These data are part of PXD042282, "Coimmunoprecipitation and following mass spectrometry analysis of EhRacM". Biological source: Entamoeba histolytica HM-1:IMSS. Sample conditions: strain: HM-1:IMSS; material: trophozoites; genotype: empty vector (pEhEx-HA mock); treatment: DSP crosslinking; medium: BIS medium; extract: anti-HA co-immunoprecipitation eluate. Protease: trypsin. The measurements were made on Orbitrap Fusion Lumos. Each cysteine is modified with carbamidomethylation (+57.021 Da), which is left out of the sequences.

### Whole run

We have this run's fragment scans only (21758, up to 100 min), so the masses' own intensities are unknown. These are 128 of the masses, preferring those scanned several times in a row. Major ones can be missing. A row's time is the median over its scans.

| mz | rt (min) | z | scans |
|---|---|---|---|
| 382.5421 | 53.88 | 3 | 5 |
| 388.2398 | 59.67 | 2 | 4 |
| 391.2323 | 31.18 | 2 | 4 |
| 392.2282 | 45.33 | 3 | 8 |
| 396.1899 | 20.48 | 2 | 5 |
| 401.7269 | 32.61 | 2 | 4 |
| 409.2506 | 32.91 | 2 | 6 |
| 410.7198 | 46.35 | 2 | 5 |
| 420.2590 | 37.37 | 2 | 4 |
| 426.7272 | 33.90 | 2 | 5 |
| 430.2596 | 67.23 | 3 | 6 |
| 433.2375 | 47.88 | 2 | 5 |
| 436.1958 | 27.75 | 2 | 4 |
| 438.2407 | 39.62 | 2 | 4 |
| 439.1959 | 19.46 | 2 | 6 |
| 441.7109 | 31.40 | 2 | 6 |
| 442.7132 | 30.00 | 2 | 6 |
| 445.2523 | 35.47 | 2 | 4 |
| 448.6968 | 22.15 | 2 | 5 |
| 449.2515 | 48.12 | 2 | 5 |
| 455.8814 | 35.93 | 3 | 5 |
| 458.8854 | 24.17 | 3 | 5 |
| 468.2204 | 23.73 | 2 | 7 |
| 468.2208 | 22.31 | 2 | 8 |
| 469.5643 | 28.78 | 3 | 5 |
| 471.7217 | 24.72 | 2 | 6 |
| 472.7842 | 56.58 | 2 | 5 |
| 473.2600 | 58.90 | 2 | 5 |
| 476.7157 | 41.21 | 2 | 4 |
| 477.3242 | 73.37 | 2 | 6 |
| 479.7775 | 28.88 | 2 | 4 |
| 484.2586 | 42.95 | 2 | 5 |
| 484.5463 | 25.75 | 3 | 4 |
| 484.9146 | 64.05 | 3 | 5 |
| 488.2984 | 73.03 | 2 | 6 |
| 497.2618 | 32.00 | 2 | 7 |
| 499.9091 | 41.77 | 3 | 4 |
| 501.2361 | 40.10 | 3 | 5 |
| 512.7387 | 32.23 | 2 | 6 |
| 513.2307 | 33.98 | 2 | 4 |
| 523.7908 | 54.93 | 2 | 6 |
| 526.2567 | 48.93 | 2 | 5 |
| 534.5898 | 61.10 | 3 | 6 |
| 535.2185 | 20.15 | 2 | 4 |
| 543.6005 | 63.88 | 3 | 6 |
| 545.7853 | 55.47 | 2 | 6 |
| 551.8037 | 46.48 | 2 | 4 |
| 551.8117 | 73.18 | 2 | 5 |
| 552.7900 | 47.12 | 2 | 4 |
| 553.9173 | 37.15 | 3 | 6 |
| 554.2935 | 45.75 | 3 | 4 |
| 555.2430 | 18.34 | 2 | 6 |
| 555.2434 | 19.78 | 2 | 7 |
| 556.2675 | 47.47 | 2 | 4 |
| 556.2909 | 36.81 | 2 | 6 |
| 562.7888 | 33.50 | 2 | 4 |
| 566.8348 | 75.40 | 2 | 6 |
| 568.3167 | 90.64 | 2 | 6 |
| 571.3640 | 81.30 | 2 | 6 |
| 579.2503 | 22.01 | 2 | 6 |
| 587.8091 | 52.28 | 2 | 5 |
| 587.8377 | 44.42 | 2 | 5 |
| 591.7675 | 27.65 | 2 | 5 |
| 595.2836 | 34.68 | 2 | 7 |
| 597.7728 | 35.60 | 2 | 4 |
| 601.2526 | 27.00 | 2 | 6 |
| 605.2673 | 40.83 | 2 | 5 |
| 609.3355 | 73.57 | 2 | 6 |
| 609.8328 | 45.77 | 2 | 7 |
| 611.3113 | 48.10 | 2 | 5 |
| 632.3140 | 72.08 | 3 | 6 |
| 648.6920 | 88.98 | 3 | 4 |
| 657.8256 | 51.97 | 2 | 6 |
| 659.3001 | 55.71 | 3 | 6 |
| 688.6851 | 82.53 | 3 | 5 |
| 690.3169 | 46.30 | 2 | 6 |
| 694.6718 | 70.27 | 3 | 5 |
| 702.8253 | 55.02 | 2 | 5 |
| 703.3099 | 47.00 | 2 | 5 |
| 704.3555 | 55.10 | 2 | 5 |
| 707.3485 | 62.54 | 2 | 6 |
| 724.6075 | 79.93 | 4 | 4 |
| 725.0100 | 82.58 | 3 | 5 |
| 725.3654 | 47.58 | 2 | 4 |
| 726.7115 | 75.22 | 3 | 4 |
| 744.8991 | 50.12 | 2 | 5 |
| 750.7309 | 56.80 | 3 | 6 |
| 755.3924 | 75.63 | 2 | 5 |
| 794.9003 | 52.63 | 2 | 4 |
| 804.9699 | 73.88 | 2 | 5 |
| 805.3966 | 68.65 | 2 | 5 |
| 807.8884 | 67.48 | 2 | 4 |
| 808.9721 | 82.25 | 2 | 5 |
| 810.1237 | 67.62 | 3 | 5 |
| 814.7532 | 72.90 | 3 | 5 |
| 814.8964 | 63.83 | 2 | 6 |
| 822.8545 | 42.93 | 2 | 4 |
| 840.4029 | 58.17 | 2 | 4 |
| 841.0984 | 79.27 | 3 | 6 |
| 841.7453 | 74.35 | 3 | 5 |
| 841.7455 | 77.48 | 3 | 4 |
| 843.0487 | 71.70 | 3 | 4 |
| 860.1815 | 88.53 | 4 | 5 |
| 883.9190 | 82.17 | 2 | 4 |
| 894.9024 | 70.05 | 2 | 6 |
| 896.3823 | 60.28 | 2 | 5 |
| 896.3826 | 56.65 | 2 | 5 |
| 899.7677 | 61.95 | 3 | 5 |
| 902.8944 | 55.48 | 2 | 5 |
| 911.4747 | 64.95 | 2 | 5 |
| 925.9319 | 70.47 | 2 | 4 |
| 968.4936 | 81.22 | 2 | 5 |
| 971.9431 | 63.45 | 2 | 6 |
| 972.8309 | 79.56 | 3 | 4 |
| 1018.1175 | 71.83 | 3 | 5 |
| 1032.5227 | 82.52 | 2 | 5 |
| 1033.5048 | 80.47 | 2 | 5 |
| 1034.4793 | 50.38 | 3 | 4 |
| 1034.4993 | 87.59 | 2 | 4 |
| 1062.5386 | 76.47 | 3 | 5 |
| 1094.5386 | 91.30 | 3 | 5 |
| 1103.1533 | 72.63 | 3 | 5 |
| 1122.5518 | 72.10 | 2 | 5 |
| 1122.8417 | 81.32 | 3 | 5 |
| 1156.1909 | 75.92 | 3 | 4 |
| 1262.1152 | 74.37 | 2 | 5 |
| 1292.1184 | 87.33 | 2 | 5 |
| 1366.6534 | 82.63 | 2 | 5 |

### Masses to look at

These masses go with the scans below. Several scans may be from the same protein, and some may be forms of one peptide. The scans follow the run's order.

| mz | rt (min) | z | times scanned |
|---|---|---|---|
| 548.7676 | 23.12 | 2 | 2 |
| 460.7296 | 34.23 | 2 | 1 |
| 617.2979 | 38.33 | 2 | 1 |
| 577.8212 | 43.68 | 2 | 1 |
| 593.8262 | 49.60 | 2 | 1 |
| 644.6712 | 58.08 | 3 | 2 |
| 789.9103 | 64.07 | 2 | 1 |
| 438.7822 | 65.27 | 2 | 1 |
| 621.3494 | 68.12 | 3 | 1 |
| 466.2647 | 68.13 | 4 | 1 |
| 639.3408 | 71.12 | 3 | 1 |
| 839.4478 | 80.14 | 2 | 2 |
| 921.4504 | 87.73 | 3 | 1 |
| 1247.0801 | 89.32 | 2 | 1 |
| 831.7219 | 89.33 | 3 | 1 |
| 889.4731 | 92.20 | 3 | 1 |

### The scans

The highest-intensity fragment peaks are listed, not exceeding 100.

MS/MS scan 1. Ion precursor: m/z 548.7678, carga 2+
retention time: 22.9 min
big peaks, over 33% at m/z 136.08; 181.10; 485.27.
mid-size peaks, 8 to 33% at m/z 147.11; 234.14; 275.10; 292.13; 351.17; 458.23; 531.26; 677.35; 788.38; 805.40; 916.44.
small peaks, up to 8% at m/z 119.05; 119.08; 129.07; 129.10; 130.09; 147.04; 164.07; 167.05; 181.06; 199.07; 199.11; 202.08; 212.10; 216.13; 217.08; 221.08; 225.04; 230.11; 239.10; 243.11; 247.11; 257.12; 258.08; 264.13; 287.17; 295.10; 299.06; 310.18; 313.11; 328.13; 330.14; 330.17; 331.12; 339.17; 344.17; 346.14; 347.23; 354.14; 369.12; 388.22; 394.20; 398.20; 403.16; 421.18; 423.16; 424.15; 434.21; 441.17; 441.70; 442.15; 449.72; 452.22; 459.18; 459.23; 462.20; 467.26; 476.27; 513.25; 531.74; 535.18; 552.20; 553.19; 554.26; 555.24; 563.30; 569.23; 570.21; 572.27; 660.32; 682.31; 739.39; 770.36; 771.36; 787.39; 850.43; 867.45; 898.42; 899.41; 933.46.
Identified fragments: 147.11 is y(1) +K, 234.14 is y(2) +S, 347.23 is y(3) +L, 476.27 is y(4) +E, 563.30 is y(5) +S, 677.35 is y(6) +N, 805.40 is y(7) +Q, 933.46 is y(8) +Q, 292.13 is b(2) +YQ, 129.10 is y(1)-H2O, 130.09 is y(1)-NH3, 216.13 is y(2)-H2O, 660.32 is y(6)-NH3, 787.39 is y(7)-H2O, 788.38 is y(7)-NH3, 394.20 is y(7)-H2O 2+, 916.44 is y(8)-NH3, 458.23 is y(8)-H2O 2+, 275.10 is b(2)-NH3, 403.16 is b(3)-NH3, 264.13 is a(2), 199.07 is int(SE-H2O), 202.08 is int(NS), 217.08 is int(SE), 243.11 is int(QN), 257.12 is int(QQ), 313.11 is int(NSE-H2O), 330.14 is int(QNS), 330.17 is int(SEL), 331.12 is int(NSE), 459.18 is int(QNSE), 136.08 is imm(Y)
Sequence: YQQNSELSK, 0.99

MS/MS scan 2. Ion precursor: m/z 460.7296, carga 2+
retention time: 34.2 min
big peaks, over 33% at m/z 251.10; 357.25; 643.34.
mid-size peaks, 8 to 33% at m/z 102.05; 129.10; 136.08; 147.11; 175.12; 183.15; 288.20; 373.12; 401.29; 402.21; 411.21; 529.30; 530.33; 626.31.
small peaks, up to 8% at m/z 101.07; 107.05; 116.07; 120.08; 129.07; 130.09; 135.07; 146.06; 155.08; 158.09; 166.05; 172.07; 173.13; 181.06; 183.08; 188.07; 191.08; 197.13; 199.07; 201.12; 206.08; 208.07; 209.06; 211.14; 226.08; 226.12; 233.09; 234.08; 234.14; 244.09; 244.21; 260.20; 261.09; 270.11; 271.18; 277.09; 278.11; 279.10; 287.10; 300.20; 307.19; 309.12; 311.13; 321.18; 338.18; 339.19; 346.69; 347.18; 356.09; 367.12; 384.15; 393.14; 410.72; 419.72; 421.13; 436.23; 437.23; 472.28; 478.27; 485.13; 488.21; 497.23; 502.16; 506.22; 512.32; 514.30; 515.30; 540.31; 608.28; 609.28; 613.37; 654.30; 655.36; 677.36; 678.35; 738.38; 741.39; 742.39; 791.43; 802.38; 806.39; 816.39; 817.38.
Identified fragments: 175.12 is y(1) +R, 288.20 is y(2) +L, 401.29 is y(3) +L, 530.33 is y(4) +E, 677.36 is y(5) +M[Oxidation], 339.19 is y(5) 2+, 244.09 is b(2) +EN, 158.09 is y(1)-NH3, 271.18 is y(2)-NH3, 512.32 is y(4)-H2O, 613.37 is y(5)-CH4SO, 307.19 is y(5)-CH4SO 2+, 226.08 is b(2)-H2O, 373.12 is b(3)-H2O, 502.16 is b(4)-H2O, 102.05 is a(1)
Sequence: ENM[Oxidation]ELLR, 0.99
Probable co-eluting peptide: DYNGDPIK/2 at m/z 461.22, with 147.11 is y(1), 260.20 is y(2), 279.10 is b(2), 357.25 is y(3), 393.14 is b(3), 472.28 is y(4), 529.30 is y(5), 643.34 is y(6)

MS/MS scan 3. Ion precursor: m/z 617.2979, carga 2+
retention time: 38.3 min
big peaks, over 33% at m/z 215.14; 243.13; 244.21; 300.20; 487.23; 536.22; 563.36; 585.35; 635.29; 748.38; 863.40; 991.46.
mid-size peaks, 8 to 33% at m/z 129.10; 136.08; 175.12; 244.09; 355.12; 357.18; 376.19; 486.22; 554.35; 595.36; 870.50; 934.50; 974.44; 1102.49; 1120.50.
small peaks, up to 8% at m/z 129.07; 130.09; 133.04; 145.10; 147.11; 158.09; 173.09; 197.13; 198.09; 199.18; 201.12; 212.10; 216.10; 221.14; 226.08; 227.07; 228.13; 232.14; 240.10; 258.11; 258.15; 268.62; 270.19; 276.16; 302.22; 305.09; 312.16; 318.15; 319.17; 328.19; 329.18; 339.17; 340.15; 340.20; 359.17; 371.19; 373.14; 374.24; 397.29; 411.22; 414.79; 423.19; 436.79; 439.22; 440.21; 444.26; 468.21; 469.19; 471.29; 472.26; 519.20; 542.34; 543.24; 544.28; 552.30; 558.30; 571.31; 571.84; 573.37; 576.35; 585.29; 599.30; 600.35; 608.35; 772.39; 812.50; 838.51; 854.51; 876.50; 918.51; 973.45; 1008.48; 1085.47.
Identified fragments: 175.12 is y(1) +R, 232.14 is y(2) +G, 319.17 is y(3) +S, 376.19 is y(4) +G, 536.22 is y(5) +C, 268.62 is y(5) 2+, 635.29 is y(6) +V, 318.15 is y(6) 2+, 748.38 is y(7) +I, 863.40 is y(8) +D, 991.46 is y(9) +Q, 1120.50 is y(10) +E, 243.13 is b(2) +LE, 371.19 is b(3) +Q, 486.22 is b(4) +D, 599.30 is b(5) +I, 158.09 is y(1)-NH3, 359.17 is y(4)-NH3, 519.20 is y(5)-NH3, 973.45 is y(9)-H2O, 974.44 is y(9)-NH3, 487.23 is y(9)-H2O 2+, 1102.49 is y(10)-H2O, 468.21 is b(4)-H2O, 469.19 is b(4)-NH3, 215.14 is a(2), 571.31 is a(5), 216.10 is int(QD-CO), 240.10 is int(EQ-H2O), 244.09 is int(QD), 258.11 is int(EQ), 305.09 is int(CGS), 328.19 is int(DIV), 355.12 is int(EQD-H2O), 357.18 is int(QDI), 373.14 is int(EQD), 133.04 is imm(C(cam))
Sequence: LEQDIVCGSGR, 0.99

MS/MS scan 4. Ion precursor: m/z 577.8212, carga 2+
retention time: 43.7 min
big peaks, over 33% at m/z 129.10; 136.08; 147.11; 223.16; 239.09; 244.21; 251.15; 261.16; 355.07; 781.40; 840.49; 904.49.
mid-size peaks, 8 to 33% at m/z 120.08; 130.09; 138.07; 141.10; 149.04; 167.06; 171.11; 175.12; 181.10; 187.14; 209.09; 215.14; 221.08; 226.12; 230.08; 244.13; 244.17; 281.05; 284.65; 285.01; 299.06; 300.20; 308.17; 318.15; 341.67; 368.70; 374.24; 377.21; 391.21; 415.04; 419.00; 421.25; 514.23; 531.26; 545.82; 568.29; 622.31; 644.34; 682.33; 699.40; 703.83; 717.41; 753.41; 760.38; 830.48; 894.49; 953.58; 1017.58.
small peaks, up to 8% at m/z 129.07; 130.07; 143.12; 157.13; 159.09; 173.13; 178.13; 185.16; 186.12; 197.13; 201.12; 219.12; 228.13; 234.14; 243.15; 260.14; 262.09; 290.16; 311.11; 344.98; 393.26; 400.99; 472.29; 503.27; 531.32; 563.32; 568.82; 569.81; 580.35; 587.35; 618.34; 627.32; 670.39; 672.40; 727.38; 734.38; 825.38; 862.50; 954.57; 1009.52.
Identified fragments: 147.11 is y(1) +K, 261.16 is y(2) +N, 374.24 is y(3) +I, 587.35 is y(5) +NV, 734.38 is y(6) +M[Oxidation], 904.49 is y(8) +GI, 1017.58 is y(9) +L, 251.15 is b(2) +HL, 308.17 is b(3) +G, 421.25 is b(4) +I, 568.29 is b(5) +M[Oxidation], 284.65 is b(5) 2+, 682.33 is b(6) +N, 341.67 is b(6) 2+, 781.40 is b(7) +V, 391.21 is b(7) 2+, 894.49 is b(8) +I, 129.10 is y(1)-H2O, 130.09 is y(1)-NH3, 243.15 is y(2)-H2O, 244.13 is y(2)-NH3, 670.39 is y(6)-CH4SO, 840.49 is y(8)-CH4SO, 953.58 is y(9)-CH4SO, 290.16 is b(3)-H2O, 717.41 is b(7)-CH4SO, 830.48 is b(8)-CH4SO, 223.16 is a(2), 393.26 is a(4), 753.41 is a(7), 545.82 is p-CH4SO 2+, 568.82 is p-H2O 2+, 318.15 is int(GIM[Oxidation])
Sequence: HLGIM[Oxidation]NVINK, 0.99

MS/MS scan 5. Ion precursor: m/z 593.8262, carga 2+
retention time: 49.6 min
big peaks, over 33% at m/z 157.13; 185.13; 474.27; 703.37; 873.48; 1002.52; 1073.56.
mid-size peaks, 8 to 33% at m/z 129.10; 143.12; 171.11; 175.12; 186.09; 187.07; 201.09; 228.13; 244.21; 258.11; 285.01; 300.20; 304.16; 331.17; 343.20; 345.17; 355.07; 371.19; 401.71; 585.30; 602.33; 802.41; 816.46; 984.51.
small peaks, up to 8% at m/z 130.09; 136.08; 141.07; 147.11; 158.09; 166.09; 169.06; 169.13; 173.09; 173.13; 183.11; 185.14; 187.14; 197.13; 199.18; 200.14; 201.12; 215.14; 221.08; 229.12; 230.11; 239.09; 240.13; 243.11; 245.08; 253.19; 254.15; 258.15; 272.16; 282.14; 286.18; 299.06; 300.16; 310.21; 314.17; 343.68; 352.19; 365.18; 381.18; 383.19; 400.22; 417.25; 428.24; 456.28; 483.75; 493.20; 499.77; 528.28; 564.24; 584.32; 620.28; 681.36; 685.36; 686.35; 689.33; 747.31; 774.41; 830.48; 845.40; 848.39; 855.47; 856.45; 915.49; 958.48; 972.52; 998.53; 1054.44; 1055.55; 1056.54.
Identified fragments: 175.12 is y(1) +R, 304.16 is y(2) +E, 417.25 is y(3) +L, 474.27 is y(4) +G, 602.33 is y(5) +Q, 703.37 is y(6) +T, 352.19 is y(6) 2+, 816.46 is y(7) +L, 873.48 is y(8) +G, 1002.52 is y(9) +E, 1073.56 is y(10) +A, 185.13 is b(2) +IA, 314.17 is b(3) +E, 371.19 is b(4) +G, 158.09 is y(1)-NH3, 400.22 is y(3)-NH3, 584.32 is y(5)-H2O, 585.30 is y(5)-NH3, 685.36 is y(6)-H2O, 686.35 is y(6)-NH3, 343.68 is y(6)-NH3 2+, 855.47 is y(8)-H2O, 856.45 is y(8)-NH3, 428.24 is y(8)-H2O 2+, 984.51 is y(9)-H2O, 1055.55 is y(10)-H2O, 1056.54 is y(10)-NH3, 528.28 is y(10)-H2O 2+, 157.13 is a(2), 286.18 is a(3), 343.20 is a(4), 143.12 is int(GL-CO), 169.06 is int(EG-H2O), 171.11 is int(GL), 173.09 is int(AE-CO), 186.09 is int(QG), 187.07 is int(EG), 187.14 is int(LT-CO), 197.13 is int(LT-H2O), 201.09 is int(AE), 215.14 is int(LT), 230.11 is int(TQ), 254.15 is int(GLT-H2O), 258.11 is int(AEG), 272.16 is int(GLT), 282.14 is int(EGL-H2O), 300.16 is int(EGL)
Sequence: IAEGLTQGLER, 0.99

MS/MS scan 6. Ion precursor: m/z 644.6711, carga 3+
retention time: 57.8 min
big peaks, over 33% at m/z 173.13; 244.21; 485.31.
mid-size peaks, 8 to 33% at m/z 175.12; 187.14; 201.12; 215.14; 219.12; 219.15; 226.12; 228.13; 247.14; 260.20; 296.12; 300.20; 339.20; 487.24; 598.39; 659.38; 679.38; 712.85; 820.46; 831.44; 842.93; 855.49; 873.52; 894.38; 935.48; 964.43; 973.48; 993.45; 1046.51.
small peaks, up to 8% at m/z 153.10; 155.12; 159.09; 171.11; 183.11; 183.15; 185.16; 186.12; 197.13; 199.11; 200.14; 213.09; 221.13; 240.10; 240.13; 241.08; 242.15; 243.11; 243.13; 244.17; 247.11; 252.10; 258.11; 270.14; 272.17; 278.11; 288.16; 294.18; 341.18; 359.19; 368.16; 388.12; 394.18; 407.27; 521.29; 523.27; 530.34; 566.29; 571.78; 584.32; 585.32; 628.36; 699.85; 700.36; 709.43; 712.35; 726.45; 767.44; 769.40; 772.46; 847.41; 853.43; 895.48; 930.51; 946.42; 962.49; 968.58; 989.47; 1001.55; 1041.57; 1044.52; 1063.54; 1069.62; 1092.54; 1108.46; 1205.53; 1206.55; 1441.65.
Identified fragments: 260.20 is y(2) +LK, 485.31 is y(4) +PQ, 598.39 is y(5) +I, 726.45 is y(6) +Q, 855.49 is y(7) +E, 968.58 is y(8) +I, 1069.62 is y(9) +T, 201.12 is b(2) +SL, 964.43 is b(8), 1206.55 is b(10) +IE, 709.43 is y(6)-NH3, 183.11 is b(2)-H2O, 946.42 is b(8)-H2O, 173.13 is a(2), 339.20 is int(QIP), 341.18 is int(KET-H2O), 359.19 is int(KET)
Sequence: SLEEM[Oxidation]KETIEQIPQLK, 0.99

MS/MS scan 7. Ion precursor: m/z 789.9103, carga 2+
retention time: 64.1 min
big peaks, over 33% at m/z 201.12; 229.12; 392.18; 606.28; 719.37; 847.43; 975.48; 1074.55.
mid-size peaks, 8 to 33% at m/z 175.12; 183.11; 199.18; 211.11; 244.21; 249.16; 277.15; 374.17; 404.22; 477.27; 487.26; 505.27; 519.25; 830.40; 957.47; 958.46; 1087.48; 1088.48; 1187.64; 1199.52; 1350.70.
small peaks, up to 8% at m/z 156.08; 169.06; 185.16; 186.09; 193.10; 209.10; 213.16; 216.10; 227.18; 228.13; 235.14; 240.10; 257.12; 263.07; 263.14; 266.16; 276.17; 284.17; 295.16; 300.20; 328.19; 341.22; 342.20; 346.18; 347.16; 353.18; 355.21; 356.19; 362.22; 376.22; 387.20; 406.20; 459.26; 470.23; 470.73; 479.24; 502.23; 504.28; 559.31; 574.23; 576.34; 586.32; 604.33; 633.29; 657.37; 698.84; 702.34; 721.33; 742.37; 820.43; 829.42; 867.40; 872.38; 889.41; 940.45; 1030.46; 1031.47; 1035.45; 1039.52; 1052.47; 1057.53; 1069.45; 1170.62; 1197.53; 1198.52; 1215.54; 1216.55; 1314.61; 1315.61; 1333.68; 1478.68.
Identified fragments: 175.12 is y(1) +R, 276.17 is y(2) +T, 404.22 is y(3) +Q, 519.25 is y(4) +D, 606.28 is y(5) +S, 719.37 is y(6) +L, 847.43 is y(7) +Q, 975.48 is y(8) +Q, 1074.55 is y(9) +V, 1187.64 is y(10) +L, 1350.70 is y(11) +Y, 229.12 is b(2) +EV, 392.18 is b(3) +Y, 505.27 is b(4) +L, 604.33 is b(5) +V, 387.20 is y(3)-NH3, 502.23 is y(4)-NH3, 702.34 is y(6)-NH3, 829.42 is y(7)-H2O, 830.40 is y(7)-NH3, 957.47 is y(8)-H2O, 958.46 is y(8)-NH3, 479.24 is y(8)-H2O 2+, 1057.53 is y(9)-NH3, 1170.62 is y(10)-NH3, 1333.68 is y(11)-NH3, 211.11 is b(2)-H2O, 374.17 is b(3)-H2O, 487.26 is b(4)-H2O, 586.32 is b(5)-H2O, 201.12 is a(2), 477.27 is a(4), 576.34 is a(5), 185.16 is int(LV-CO), 213.16 is int(LV), 228.13 is int(VQ), 235.14 is int(VY-CO), 249.16 is int(YL-CO), 257.12 is int(QQ), 263.14 is int(VY), 277.15 is int(YL), 341.22 is int(LVQ), 376.22 is int(VYL), 504.28 is int(YLVQ)
Sequence: EVYLVQQLSDQTR, 0.99
Probable co-eluting peptide: IIGQNTDM[Oxidation]YVQGYFSYDAHK/3 at m/z 789.36, with 227.18 is b(2), 284.17 is y(2), 355.21 is y(3), 470.23 is y(4), 633.29 is y(5), 742.37 is b(7), 867.40 is y(7), 889.41 is b(8), 1030.46 is y(8), 1052.47 is b(9), 1087.48 is y(9), 1215.54 is y(10), 1314.61 is y(11)

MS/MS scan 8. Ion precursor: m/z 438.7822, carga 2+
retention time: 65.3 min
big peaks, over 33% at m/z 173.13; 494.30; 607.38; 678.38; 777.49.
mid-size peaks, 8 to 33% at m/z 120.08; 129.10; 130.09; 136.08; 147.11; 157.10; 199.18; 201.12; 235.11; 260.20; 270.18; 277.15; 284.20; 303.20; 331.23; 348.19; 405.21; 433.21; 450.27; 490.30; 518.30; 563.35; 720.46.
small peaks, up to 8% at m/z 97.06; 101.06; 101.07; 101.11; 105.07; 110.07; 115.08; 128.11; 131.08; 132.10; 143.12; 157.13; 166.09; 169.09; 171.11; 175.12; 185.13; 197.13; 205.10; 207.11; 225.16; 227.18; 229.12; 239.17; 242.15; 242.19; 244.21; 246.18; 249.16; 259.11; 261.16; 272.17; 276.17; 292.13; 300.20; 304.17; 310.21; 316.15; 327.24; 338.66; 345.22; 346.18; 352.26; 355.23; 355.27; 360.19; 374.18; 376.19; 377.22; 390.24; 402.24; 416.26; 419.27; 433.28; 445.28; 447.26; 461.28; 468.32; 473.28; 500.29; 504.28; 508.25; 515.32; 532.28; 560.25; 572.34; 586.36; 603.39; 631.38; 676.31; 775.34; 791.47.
Identified fragments: 147.11 is y(1) +K, 260.20 is y(2) +L, 331.23 is y(3) +A, 494.30 is y(4) +Y, 607.38 is y(5) +L, 720.46 is y(6) +L, 777.49 is y(7) +G, 157.10 is b(2) +VG, 270.18 is b(3) +L, 130.09 is y(1)-NH3, 129.10 is a(2), 242.19 is a(3), 143.12 is int(GL-CO), 157.13 is int(AL-CO), 171.11 is int(GL), 185.13 is int(AL), 199.18 is int(LL-CO), 207.11 is int(YA-CO), 227.18 is int(LL), 235.11 is int(YA), 249.16 is int(LY-CO), 277.15 is int(LY), 284.20 is int(GLL), 348.19 is int(LYA), 390.24 is int(LLY), 447.26 is int(GLLY), 461.28 is int(LLYA), 101.11 is imm(K), 136.08 is imm(Y)
Sequence: VGLLYALK, 0.99
Probable co-eluting peptide: SIDIFGVK/2 at m/z 439.75, with 201.12 is b(2), 246.18 is y(2), 303.20 is y(3), 316.15 is b(3), 450.27 is y(4), 563.35 is y(5), 678.38 is y(6), 791.47 is y(7)

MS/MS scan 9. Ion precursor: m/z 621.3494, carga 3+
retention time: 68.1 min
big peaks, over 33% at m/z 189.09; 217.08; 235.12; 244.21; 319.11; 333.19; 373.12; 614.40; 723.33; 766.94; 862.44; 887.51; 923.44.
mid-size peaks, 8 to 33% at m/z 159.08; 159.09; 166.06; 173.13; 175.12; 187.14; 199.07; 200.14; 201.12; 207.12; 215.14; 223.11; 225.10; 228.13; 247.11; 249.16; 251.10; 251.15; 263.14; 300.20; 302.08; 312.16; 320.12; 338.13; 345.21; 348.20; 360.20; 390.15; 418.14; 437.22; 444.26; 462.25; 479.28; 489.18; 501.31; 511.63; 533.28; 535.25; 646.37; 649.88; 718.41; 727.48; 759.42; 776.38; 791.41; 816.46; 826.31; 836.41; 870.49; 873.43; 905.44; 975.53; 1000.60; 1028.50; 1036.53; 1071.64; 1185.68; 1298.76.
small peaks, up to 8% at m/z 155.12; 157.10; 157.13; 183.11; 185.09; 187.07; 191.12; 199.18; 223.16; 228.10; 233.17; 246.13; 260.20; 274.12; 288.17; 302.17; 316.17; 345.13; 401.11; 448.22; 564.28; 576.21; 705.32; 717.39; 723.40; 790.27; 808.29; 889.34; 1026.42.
Identified fragments: 345.21 is y(3) +PTK, 501.31 is y(4) +R, 614.40 is y(5) +L, 727.48 is y(6) +L, 887.51 is y(7) +C, 444.26 is y(7) 2+, 1000.60 is y(8) +I, 1071.64 is y(9) +A, 1185.68 is y(10) +N, 1298.76 is y(11) +L, 649.88 is y(11) 2+, 718.41 is y(12) 2+ +H, 766.94 is y(13) 2+ +P, 511.63 is y(13) 3+, 217.08 is b(2) +DT, 564.28 is b(5) +LPH, 791.41 is b(7) +LN, 862.44 is b(8) +A, 975.53 is b(9) +I, 759.42 is b(13) 2+, 870.49 is y(7)-NH3, 199.07 is b(2)-H2O, 312.16 is b(3)-H2O, 189.09 is a(2), 302.17 is a(3), 348.20 is int(LPH), 462.25 is int(PHLN), 533.28 is int(PHLNA), 646.37 is int(PHLNAI)
Sequence: DTLPHLNAICLLRPTK, 0.99

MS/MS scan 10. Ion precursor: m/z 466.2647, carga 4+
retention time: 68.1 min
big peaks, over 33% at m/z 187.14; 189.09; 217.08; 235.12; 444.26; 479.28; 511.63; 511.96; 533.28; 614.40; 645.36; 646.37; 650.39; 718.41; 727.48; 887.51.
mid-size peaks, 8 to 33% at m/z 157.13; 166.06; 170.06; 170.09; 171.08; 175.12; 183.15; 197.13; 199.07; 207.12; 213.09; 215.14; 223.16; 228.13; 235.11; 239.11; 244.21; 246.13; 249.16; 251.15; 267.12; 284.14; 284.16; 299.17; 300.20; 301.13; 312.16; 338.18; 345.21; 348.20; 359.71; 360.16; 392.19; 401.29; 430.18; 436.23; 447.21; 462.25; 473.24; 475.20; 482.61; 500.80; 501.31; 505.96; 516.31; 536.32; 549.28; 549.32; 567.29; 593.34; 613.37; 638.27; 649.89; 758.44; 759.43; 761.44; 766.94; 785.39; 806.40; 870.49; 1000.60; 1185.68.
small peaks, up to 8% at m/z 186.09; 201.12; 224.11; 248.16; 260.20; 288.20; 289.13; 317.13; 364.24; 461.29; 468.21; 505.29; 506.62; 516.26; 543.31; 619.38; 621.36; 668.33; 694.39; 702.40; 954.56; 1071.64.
The same neutral mass as scan 9, in a different charge state and at about the same time. Recurring here: scan 9's y(7) 2+, y(8), y(9), y(10), y(11) 2+, y(12) 2+, y(13) 2+ and y(13) 3+.
Identified fragments: 248.16 is y(2) +TK, 345.21 is y(3) +P, 501.31 is y(4) +R, 614.40 is y(5) +L, 727.48 is y(6) +L, 364.24 is y(6) 2+, 887.51 is y(7) +C, 444.26 is y(7) 2+, 1000.60 is y(8) +I, 500.80 is y(8) 2+, 1071.64 is y(9) +A, 536.32 is y(9) 2+, 1185.68 is y(10) +N, 593.34 is y(10) 2+, 649.89 is y(11) 2+ +L, 718.41 is y(12) 2+ +H, 479.28 is y(12) 3+, 766.94 is y(13) 2+ +P, 511.63 is y(13) 3+, 549.32 is y(14) 3+ +L, 217.08 is b(2) +DT, 870.49 is y(7)-NH3, 199.07 is b(2)-H2O, 312.16 is b(3)-H2O, 189.09 is a(2), 299.17 is int(LNA), 348.20 is int(LPH), 436.23 is int(HLNA), 461.29 is int(LPHL), 462.25 is int(PHLN), 533.28 is int(PHLNA), 543.31 is int(CLLR), 646.37 is int(PHLNAI), 511.96 is y(13) 3+ iso1, 650.39 is y(11) 2+ iso1
Sequence: DTLPHLNAICLLRPTK, 0.99

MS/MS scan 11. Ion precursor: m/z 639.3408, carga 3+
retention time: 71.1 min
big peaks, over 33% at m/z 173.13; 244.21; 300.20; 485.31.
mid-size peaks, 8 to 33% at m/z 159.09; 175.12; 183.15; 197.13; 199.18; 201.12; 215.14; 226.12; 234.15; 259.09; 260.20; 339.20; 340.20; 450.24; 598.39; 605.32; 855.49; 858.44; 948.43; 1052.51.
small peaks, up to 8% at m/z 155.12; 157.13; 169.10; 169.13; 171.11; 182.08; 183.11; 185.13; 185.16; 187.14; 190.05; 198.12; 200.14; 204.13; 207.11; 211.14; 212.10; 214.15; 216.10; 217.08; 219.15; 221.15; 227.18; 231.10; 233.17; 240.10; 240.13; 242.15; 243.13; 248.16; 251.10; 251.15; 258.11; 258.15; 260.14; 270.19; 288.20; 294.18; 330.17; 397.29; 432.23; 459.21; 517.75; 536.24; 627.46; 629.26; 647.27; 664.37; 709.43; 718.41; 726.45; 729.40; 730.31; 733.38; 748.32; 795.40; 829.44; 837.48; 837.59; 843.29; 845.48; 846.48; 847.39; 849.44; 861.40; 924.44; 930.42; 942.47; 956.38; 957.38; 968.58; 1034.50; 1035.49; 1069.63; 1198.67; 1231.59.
Relative to scan 6, the neutral mass is about 15.99 Da lighter. The peaks in common include that scan's b(2), y(2), y(4), y(5), y(6), y(7), y(8) and y(9). Shifted by that mass: that scan's b(8) to 948.43.
Identified fragments: 260.20 is y(2) +LK, 485.31 is y(4) +PQ, 598.39 is y(5) +I, 726.45 is y(6) +Q, 855.49 is y(7) +E, 968.58 is y(8) +I, 1069.63 is y(9) +T, 1198.67 is y(10) +E, 858.44 is y(14) 2+, 201.12 is b(2) +SL, 330.17 is b(3) +E, 459.21 is b(4) +E, 847.39 is b(7) +MKE, 948.43 is b(8) +T, 709.43 is y(6)-NH3, 837.48 is y(7)-H2O, 849.44 is y(14)-H2O 2+, 183.11 is b(2)-H2O, 930.42 is b(8)-H2O, 173.13 is a(2), 339.20 is int(QIP)
Sequence: SLEEMKETIEQIPQLK, 0.99

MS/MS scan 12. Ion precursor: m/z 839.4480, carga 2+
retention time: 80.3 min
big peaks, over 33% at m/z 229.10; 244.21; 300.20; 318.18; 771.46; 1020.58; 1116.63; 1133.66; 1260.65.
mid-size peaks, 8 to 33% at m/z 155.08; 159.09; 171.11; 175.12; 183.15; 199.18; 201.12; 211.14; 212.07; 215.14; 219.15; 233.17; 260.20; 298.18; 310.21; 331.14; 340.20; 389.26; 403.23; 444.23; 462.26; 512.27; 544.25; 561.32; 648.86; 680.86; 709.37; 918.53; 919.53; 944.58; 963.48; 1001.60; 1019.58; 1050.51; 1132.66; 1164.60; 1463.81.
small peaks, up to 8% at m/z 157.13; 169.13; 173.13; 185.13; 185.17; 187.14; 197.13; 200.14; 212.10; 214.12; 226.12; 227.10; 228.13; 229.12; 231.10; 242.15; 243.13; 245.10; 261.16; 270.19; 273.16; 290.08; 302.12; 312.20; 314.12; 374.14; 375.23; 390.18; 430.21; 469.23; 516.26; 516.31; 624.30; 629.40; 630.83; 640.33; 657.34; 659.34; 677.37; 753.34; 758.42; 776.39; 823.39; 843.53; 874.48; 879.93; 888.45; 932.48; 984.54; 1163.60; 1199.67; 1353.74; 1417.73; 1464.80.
Identified fragments: 175.12 is y(1) +R, 403.23 is y(3) +LD, 516.31 is y(4) +I, 629.40 is y(5) +L, 843.53 is y(7) +TL, 944.58 is y(8) +T, 1001.60 is y(9) +G, 1116.63 is y(10) +N[Deamidated], 680.86 is y(12) 2+ +PM[Oxidation], 1417.73 is y(13) +G, 709.37 is y(13) 2+, 261.16 is b(2) +IF, 318.18 is b(3) +G, 1199.67 is y(11)-CH4SO, 648.86 is y(12)-CH4SO 2+, 1353.74 is y(13)-CH4SO, 677.37 is y(13)-CH4SO 2+, 544.25 is b(5)-H2O, 233.17 is a(2)
Sequence: IFGPM[Oxidation]N[Deamidated]GTTLLILDR, 0.99

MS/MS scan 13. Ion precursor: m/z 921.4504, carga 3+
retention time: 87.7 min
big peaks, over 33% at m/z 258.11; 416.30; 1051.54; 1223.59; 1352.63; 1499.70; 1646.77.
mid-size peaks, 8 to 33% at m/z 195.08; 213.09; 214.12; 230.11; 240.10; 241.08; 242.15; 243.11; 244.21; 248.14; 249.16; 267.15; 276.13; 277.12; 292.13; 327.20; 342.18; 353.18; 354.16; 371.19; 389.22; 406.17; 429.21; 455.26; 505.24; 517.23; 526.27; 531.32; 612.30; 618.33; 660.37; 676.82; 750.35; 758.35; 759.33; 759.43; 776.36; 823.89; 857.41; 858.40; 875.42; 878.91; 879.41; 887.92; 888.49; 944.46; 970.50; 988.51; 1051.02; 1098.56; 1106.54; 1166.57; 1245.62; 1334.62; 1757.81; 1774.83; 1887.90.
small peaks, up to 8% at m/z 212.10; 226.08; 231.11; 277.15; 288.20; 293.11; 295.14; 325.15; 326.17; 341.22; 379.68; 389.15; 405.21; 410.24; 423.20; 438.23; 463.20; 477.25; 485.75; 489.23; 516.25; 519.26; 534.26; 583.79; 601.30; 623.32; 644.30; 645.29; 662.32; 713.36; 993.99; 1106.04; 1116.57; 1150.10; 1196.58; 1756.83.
Identified fragments: 288.20 is y(2) +LR, 416.30 is y(3) +K, 531.32 is y(4) +D, 660.37 is y(5) +E, 759.43 is y(6) +V, 1051.54 is y(8) +YE, 526.27 is y(8) 2+, 1166.57 is y(9) +D, 583.79 is y(9) 2+, 1223.59 is y(10) +G, 612.30 is y(10) 2+, 1352.63 is y(11) +E, 676.82 is y(11) 2+, 1499.70 is y(12) +F, 750.35 is y(12) 2+, 1646.77 is y(13) +F, 823.89 is y(13) 2+, 1774.83 is y(14) +Q, 887.92 is y(14) 2+, 1887.90 is y(15) +I, 944.46 is y(15) 2+, 993.99 is y(16) 2+ +V, 1051.02 is y(17) 2+ +N, 1196.58 is y(19) 2+ +YQ, 258.11 is b(2) +QE, 371.19 is b(3) +L, 534.26 is b(4) +Y, 662.32 is b(5) +Q, 776.36 is b(6) +N, 875.42 is b(7) +V, 988.51 is b(8) +I, 1116.57 is b(9) +Q, 1334.62 is y(11)-H2O, 1756.83 is y(14)-H2O, 1757.81 is y(14)-NH3, 878.91 is y(14)-H2O 2+, 879.41 is y(14)-NH3 2+, 1106.04 is y(18)-H2O 2+, 1106.54 is y(18)-NH3 2+, 240.10 is b(2)-H2O, 241.08 is b(2)-NH3, 353.18 is b(3)-H2O, 354.16 is b(3)-NH3, 516.25 is b(4)-H2O, 517.23 is b(4)-NH3, 644.30 is b(5)-H2O, 645.29 is b(5)-NH3, 758.35 is b(6)-H2O, 759.33 is b(6)-NH3, 857.41 is b(7)-H2O, 858.40 is b(7)-NH3, 970.50 is b(8)-H2O, 1098.56 is b(9)-H2O, 1245.62 is b(10)-H2O, 230.11 is a(2), 214.12 is int(NV), 242.15 is int(IQ), 243.11 is int(QN), 248.14 is int(QF-CO), 249.16 is int(LY-CO), 267.15 is int(FF-CO), 276.13 is int(QF), 277.12 is int(FE), 277.15 is int(LY), 292.13 is int(YQ), 293.11 is int(YE), 295.14 is int(FF), 327.20 is int(NVI), 341.22 is int(VIQ), 342.18 is int(QNV), 389.22 is int(IQF), 405.21 is int(LYQ), 406.17 is int(YQN), 423.20 is int(QFF), 455.26 is int(QNVI), 505.24 is int(YQNV), 519.26 is int(LYQN)
Sequence: QELYQNVIQFFEGDYEVEDKLR, 0.99

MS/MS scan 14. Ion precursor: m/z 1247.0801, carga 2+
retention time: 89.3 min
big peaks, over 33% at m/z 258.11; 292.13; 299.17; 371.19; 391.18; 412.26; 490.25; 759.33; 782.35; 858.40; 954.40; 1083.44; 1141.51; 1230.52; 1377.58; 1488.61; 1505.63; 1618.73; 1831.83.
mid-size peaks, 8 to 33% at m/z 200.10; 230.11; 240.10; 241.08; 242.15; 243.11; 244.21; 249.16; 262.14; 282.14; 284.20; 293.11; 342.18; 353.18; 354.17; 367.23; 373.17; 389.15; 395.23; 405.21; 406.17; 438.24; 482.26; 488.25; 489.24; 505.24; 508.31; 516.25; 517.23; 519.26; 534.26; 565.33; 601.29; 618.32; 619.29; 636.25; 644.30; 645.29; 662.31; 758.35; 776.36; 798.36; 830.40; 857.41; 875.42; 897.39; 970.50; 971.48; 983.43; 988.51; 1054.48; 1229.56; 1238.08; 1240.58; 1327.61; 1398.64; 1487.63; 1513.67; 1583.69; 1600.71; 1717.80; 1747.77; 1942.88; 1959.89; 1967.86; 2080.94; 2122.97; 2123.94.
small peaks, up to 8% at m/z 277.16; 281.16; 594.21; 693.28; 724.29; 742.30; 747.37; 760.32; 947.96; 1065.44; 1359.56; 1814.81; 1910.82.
Relative to scan 13, this peptide measures about 269.18 Da lighter. Recurring here: scan 13's b(2), b(3), b(4), b(5), b(6), b(7) and b(8). Moved by the same mass: that scan's y(4) to 262.14 (y(2) here), y(5) to 391.18 (y(3) here), y(6) to 490.25 (y(4) here), y(8) to 782.35 (y(6) here), y(9) to 897.39 (y(7) here).
Identified fragments: 262.14 is y(2) +DK, 391.18 is y(3) +E, 490.25 is y(4) +V, 619.29 is y(5) +E, 782.35 is y(6) +Y, 897.39 is y(7) +D, 954.40 is y(8) +G, 1083.44 is y(9) +E, 1230.52 is y(10) +F, 1377.58 is y(11) +F, 1505.63 is y(12) +Q, 1618.73 is y(13) +I, 1717.80 is y(14) +V, 1831.83 is y(15) +N, 1959.89 is y(16) +Q, 2122.97 is y(17) +Y, 258.11 is b(2) +QE, 371.19 is b(3) +L, 534.26 is b(4) +Y, 662.31 is b(5) +Q, 776.36 is b(6) +N, 875.42 is b(7) +V, 988.51 is b(8) +I, 373.17 is y(3)-H2O, 601.29 is y(5)-H2O, 1065.44 is y(9)-H2O, 1359.56 is y(11)-H2O, 1487.63 is y(12)-H2O, 1488.61 is y(12)-NH3, 1600.71 is y(13)-H2O, 1814.81 is y(15)-NH3, 1942.88 is y(16)-NH3, 240.10 is b(2)-H2O, 241.08 is b(2)-NH3, 353.18 is b(3)-H2O, 354.17 is b(3)-NH3, 516.25 is b(4)-H2O, 517.23 is b(4)-NH3, 644.30 is b(5)-H2O, 645.29 is b(5)-NH3, 758.35 is b(6)-H2O, 759.33 is b(6)-NH3, 857.41 is b(7)-H2O, 858.40 is b(7)-NH3, 970.50 is b(8)-H2O, 971.48 is b(8)-NH3, 230.11 is a(2), 1238.08 is p-H2O 2+, 242.15 is int(IQ), 243.11 is int(QN), 249.16 is int(LY-CO), 277.16 is int(LY), 292.13 is int(YQ), 293.11 is int(YE), 342.18 is int(QNV), 405.21 is int(LYQ), 406.17 is int(YQN), 505.24 is int(YQNV), 519.26 is int(LYQN)
Sequence: QELYQNVIQFFEGDYEVEDK, 0.99
Probable co-eluting peptide: QAVIIGYFSDASVSAGQNSDATYK/2 at m/z 1246.60, with 200.10 is b(2), 299.17 is b(3), 412.26 is b(4), 482.26 is y(4), 798.36 is y(7), 1054.48 is y(10), 1141.51 is y(11), 1240.58 is y(12), 1327.61 is y(13), 1398.64 is y(14), 1513.67 is y(15), 1747.77 is y(17), 1967.86 is y(19), 2080.94 is y(20)

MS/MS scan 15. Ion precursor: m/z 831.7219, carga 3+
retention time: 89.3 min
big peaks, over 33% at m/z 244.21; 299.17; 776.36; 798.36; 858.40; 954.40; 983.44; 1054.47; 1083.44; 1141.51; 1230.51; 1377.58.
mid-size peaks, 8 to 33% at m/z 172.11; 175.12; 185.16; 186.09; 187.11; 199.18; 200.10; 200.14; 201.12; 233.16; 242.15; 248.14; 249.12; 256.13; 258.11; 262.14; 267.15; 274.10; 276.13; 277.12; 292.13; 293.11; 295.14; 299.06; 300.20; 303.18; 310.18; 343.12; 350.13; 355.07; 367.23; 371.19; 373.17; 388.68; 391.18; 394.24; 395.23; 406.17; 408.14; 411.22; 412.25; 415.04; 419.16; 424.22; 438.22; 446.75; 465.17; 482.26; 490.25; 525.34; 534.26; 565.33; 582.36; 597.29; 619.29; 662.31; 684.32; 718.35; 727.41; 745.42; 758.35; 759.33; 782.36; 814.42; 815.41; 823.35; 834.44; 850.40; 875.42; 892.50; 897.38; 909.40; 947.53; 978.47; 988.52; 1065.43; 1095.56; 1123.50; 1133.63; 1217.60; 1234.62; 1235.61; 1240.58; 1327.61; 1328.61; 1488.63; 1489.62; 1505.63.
Same neutral mass as scan 14, at another charge and at about the same time. The peaks in common include that scan's y(4), y(5), y(6), y(7), y(8), y(9), y(10) and y(11).
Identified fragments: 262.14 is y(2) +DK, 391.18 is y(3) +E, 490.25 is y(4) +V, 619.29 is y(5) +E, 782.36 is y(6) +Y, 897.38 is y(7) +D, 954.40 is y(8) +G, 1083.44 is y(9) +E, 1230.51 is y(10) +F, 1377.58 is y(11) +F, 258.11 is b(2) +QE, 371.19 is b(3) +L, 534.26 is b(4) +Y, 662.31 is b(5) +Q, 776.36 is b(6) +N, 875.42 is b(7) +V, 988.52 is b(8) +I, 373.17 is y(3)-H2O, 1065.43 is y(9)-H2O, 850.40 is y(14)-H2O 2+, 758.35 is b(6)-H2O, 759.33 is b(6)-NH3, 858.40 is b(7)-NH3, 406.17 is int(YQN), 408.14 is int(DYE)
Sequence: QELYQNVIQFFEGDYEVEDK, 0.99
Probable co-eluting peptide: QAVIIGYFSDASVSAGQNSDATYK/3 at m/z 831.40, with 200.10 is b(2), 299.17 is b(3), 310.18 is y(2), 411.22 is y(3), 412.25 is b(4), 482.26 is y(4), 525.34 is b(5), 582.36 is b(6), 597.29 is y(5), 684.32 is y(6), 745.42 is b(7), 798.36 is y(7), 892.50 is b(8), 983.44 is y(9), 1141.51 is y(11), 1240.58 is y(12), 1327.61 is y(13)

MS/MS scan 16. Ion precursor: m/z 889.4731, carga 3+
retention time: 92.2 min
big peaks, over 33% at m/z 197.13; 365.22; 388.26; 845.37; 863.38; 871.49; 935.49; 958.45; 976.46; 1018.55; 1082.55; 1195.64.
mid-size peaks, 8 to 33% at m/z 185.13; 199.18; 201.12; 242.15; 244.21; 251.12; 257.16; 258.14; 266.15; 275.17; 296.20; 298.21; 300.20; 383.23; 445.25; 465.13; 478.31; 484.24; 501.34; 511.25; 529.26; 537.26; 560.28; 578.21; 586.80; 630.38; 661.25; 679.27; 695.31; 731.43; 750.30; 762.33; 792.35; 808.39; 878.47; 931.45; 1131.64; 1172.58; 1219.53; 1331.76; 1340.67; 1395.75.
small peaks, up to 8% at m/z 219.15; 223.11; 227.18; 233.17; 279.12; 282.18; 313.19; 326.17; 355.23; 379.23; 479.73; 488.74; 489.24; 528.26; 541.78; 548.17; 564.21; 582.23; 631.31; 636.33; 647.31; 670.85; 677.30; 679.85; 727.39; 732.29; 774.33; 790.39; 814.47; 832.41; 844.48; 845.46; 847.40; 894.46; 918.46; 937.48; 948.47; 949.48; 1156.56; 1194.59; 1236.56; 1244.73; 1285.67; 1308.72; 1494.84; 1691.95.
Identified fragments: 275.17 is y(2) +QK, 388.26 is y(3) +I, 501.34 is y(4) +I, 630.38 is y(5) +E, 731.43 is y(6) +T, 878.47 is y(7) +M[Oxidation], 935.49 is y(8) +G, 1082.55 is y(9) +F, 541.78 is y(9) 2+, 1195.64 is y(10) +L, 1308.72 is y(11) +I, 1395.75 is y(12) +S, 1494.84 is y(13) +V, 185.13 is b(2) +AL, 298.21 is b(3) +I, 445.25 is b(4) +M[Oxidation], 560.28 is b(5) +D, 647.31 is b(6) +S, 762.33 is b(7) +D, 863.38 is b(8) +T, 976.46 is b(9) +I, 1172.58 is b(11) +PV, 257.16 is y(2)-H2O, 258.14 is y(2)-NH3, 814.47 is y(7)-CH4SO, 871.49 is y(8)-CH4SO, 918.46 is y(8)-NH3, 1018.55 is y(9)-CH4SO, 1131.64 is y(10)-CH4SO, 1244.73 is y(11)-CH4SO, 1331.76 is y(12)-CH4SO, 845.37 is b(8)-H2O, 958.45 is b(9)-H2O, 1340.67 is b(13)-H2O, 948.47 is a(9), 197.13 is int(PV), 199.18 is int(LI-CO), 201.12 is int(SI), 227.18 is int(LI), 242.15 is int(IQ), 296.20 is int(PVV), 355.23 is int(IIQ), 383.23 is int(PVVS), 465.13 is int(M[Oxidation]DSD), 489.24 is int(LIM[Oxidation]D), 949.48 is a(9) iso1
Sequence: ALIM[Oxidation]DSDTIPVVSILFGM[Oxidation]TEIIQK, 0.99

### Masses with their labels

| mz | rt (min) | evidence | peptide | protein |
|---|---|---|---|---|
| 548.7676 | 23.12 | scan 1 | YQQNSELSK | Sec1 family protein (A0A8U0WPJ0) |
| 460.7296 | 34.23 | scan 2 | ENM[Oxidation]ELLR | Sec1 family protein (A0A8U0WPJ0) |
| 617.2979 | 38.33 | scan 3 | LEQDIVCGSGR | Sec1 family protein (A0A8U0WPJ0) |
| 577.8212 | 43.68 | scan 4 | HLGIM[Oxidation]NVINK | Sec1 family protein (A0A8U0WPJ0) |
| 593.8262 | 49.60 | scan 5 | IAEGLTQGLER | Sec1 family protein (A0A8U0WPJ0) |
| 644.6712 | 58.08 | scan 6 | SLEEM[Oxidation]KETIEQIPQLK | Sec1 family protein (A0A8U0WPJ0) |
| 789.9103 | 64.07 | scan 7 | EVYLVQQLSDQTR | Sec1 family protein (A0A8U0WPJ0) |
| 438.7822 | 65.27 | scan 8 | VGLLYALK | Sec1 family protein (A0A8U0WPJ0) |
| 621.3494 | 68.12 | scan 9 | DTLPHLNAICLLRPTK | Sec1 family protein (A0A8U0WPJ0) |
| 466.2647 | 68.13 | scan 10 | DTLPHLNAICLLRPTK | Sec1 family protein (A0A8U0WPJ0) |
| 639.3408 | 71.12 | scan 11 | SLEEMKETIEQIPQLK | Sec1 family protein (A0A8U0WPJ0) |
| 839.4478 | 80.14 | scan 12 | IFGPM[Oxidation]N[Deamidated]GTTLLILDR | Sec1 family protein (A0A8U0WPJ0) |
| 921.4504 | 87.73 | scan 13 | QELYQNVIQFFEGDYEVEDKLR | Sec1 family protein (A0A8U0WPJ0) |
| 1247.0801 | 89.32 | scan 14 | QELYQNVIQFFEGDYEVEDK | Sec1 family protein (A0A8U0WPJ0) |
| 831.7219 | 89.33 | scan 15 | QELYQNVIQFFEGDYEVEDK | Sec1 family protein (A0A8U0WPJ0) |
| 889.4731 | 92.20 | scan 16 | ALIM[Oxidation]DSDTIPVVSILFGM[Oxidation]TEIIQK | Sec1 family protein (A0A8U0WPJ0) |

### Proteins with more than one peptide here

- Scans 1, 2, 3, 4, 5, 6, 7, 8, 9, 10, 11, 12, 13, 14, 15 and 16: 13 peptides of Sec1 family protein (EHI_160900, A0A8U0WPJ0). These scans cover residues 23-82, 177-185, 187-197, 201-215, 294-309, 318-327 and 340-380 of its 529 residues.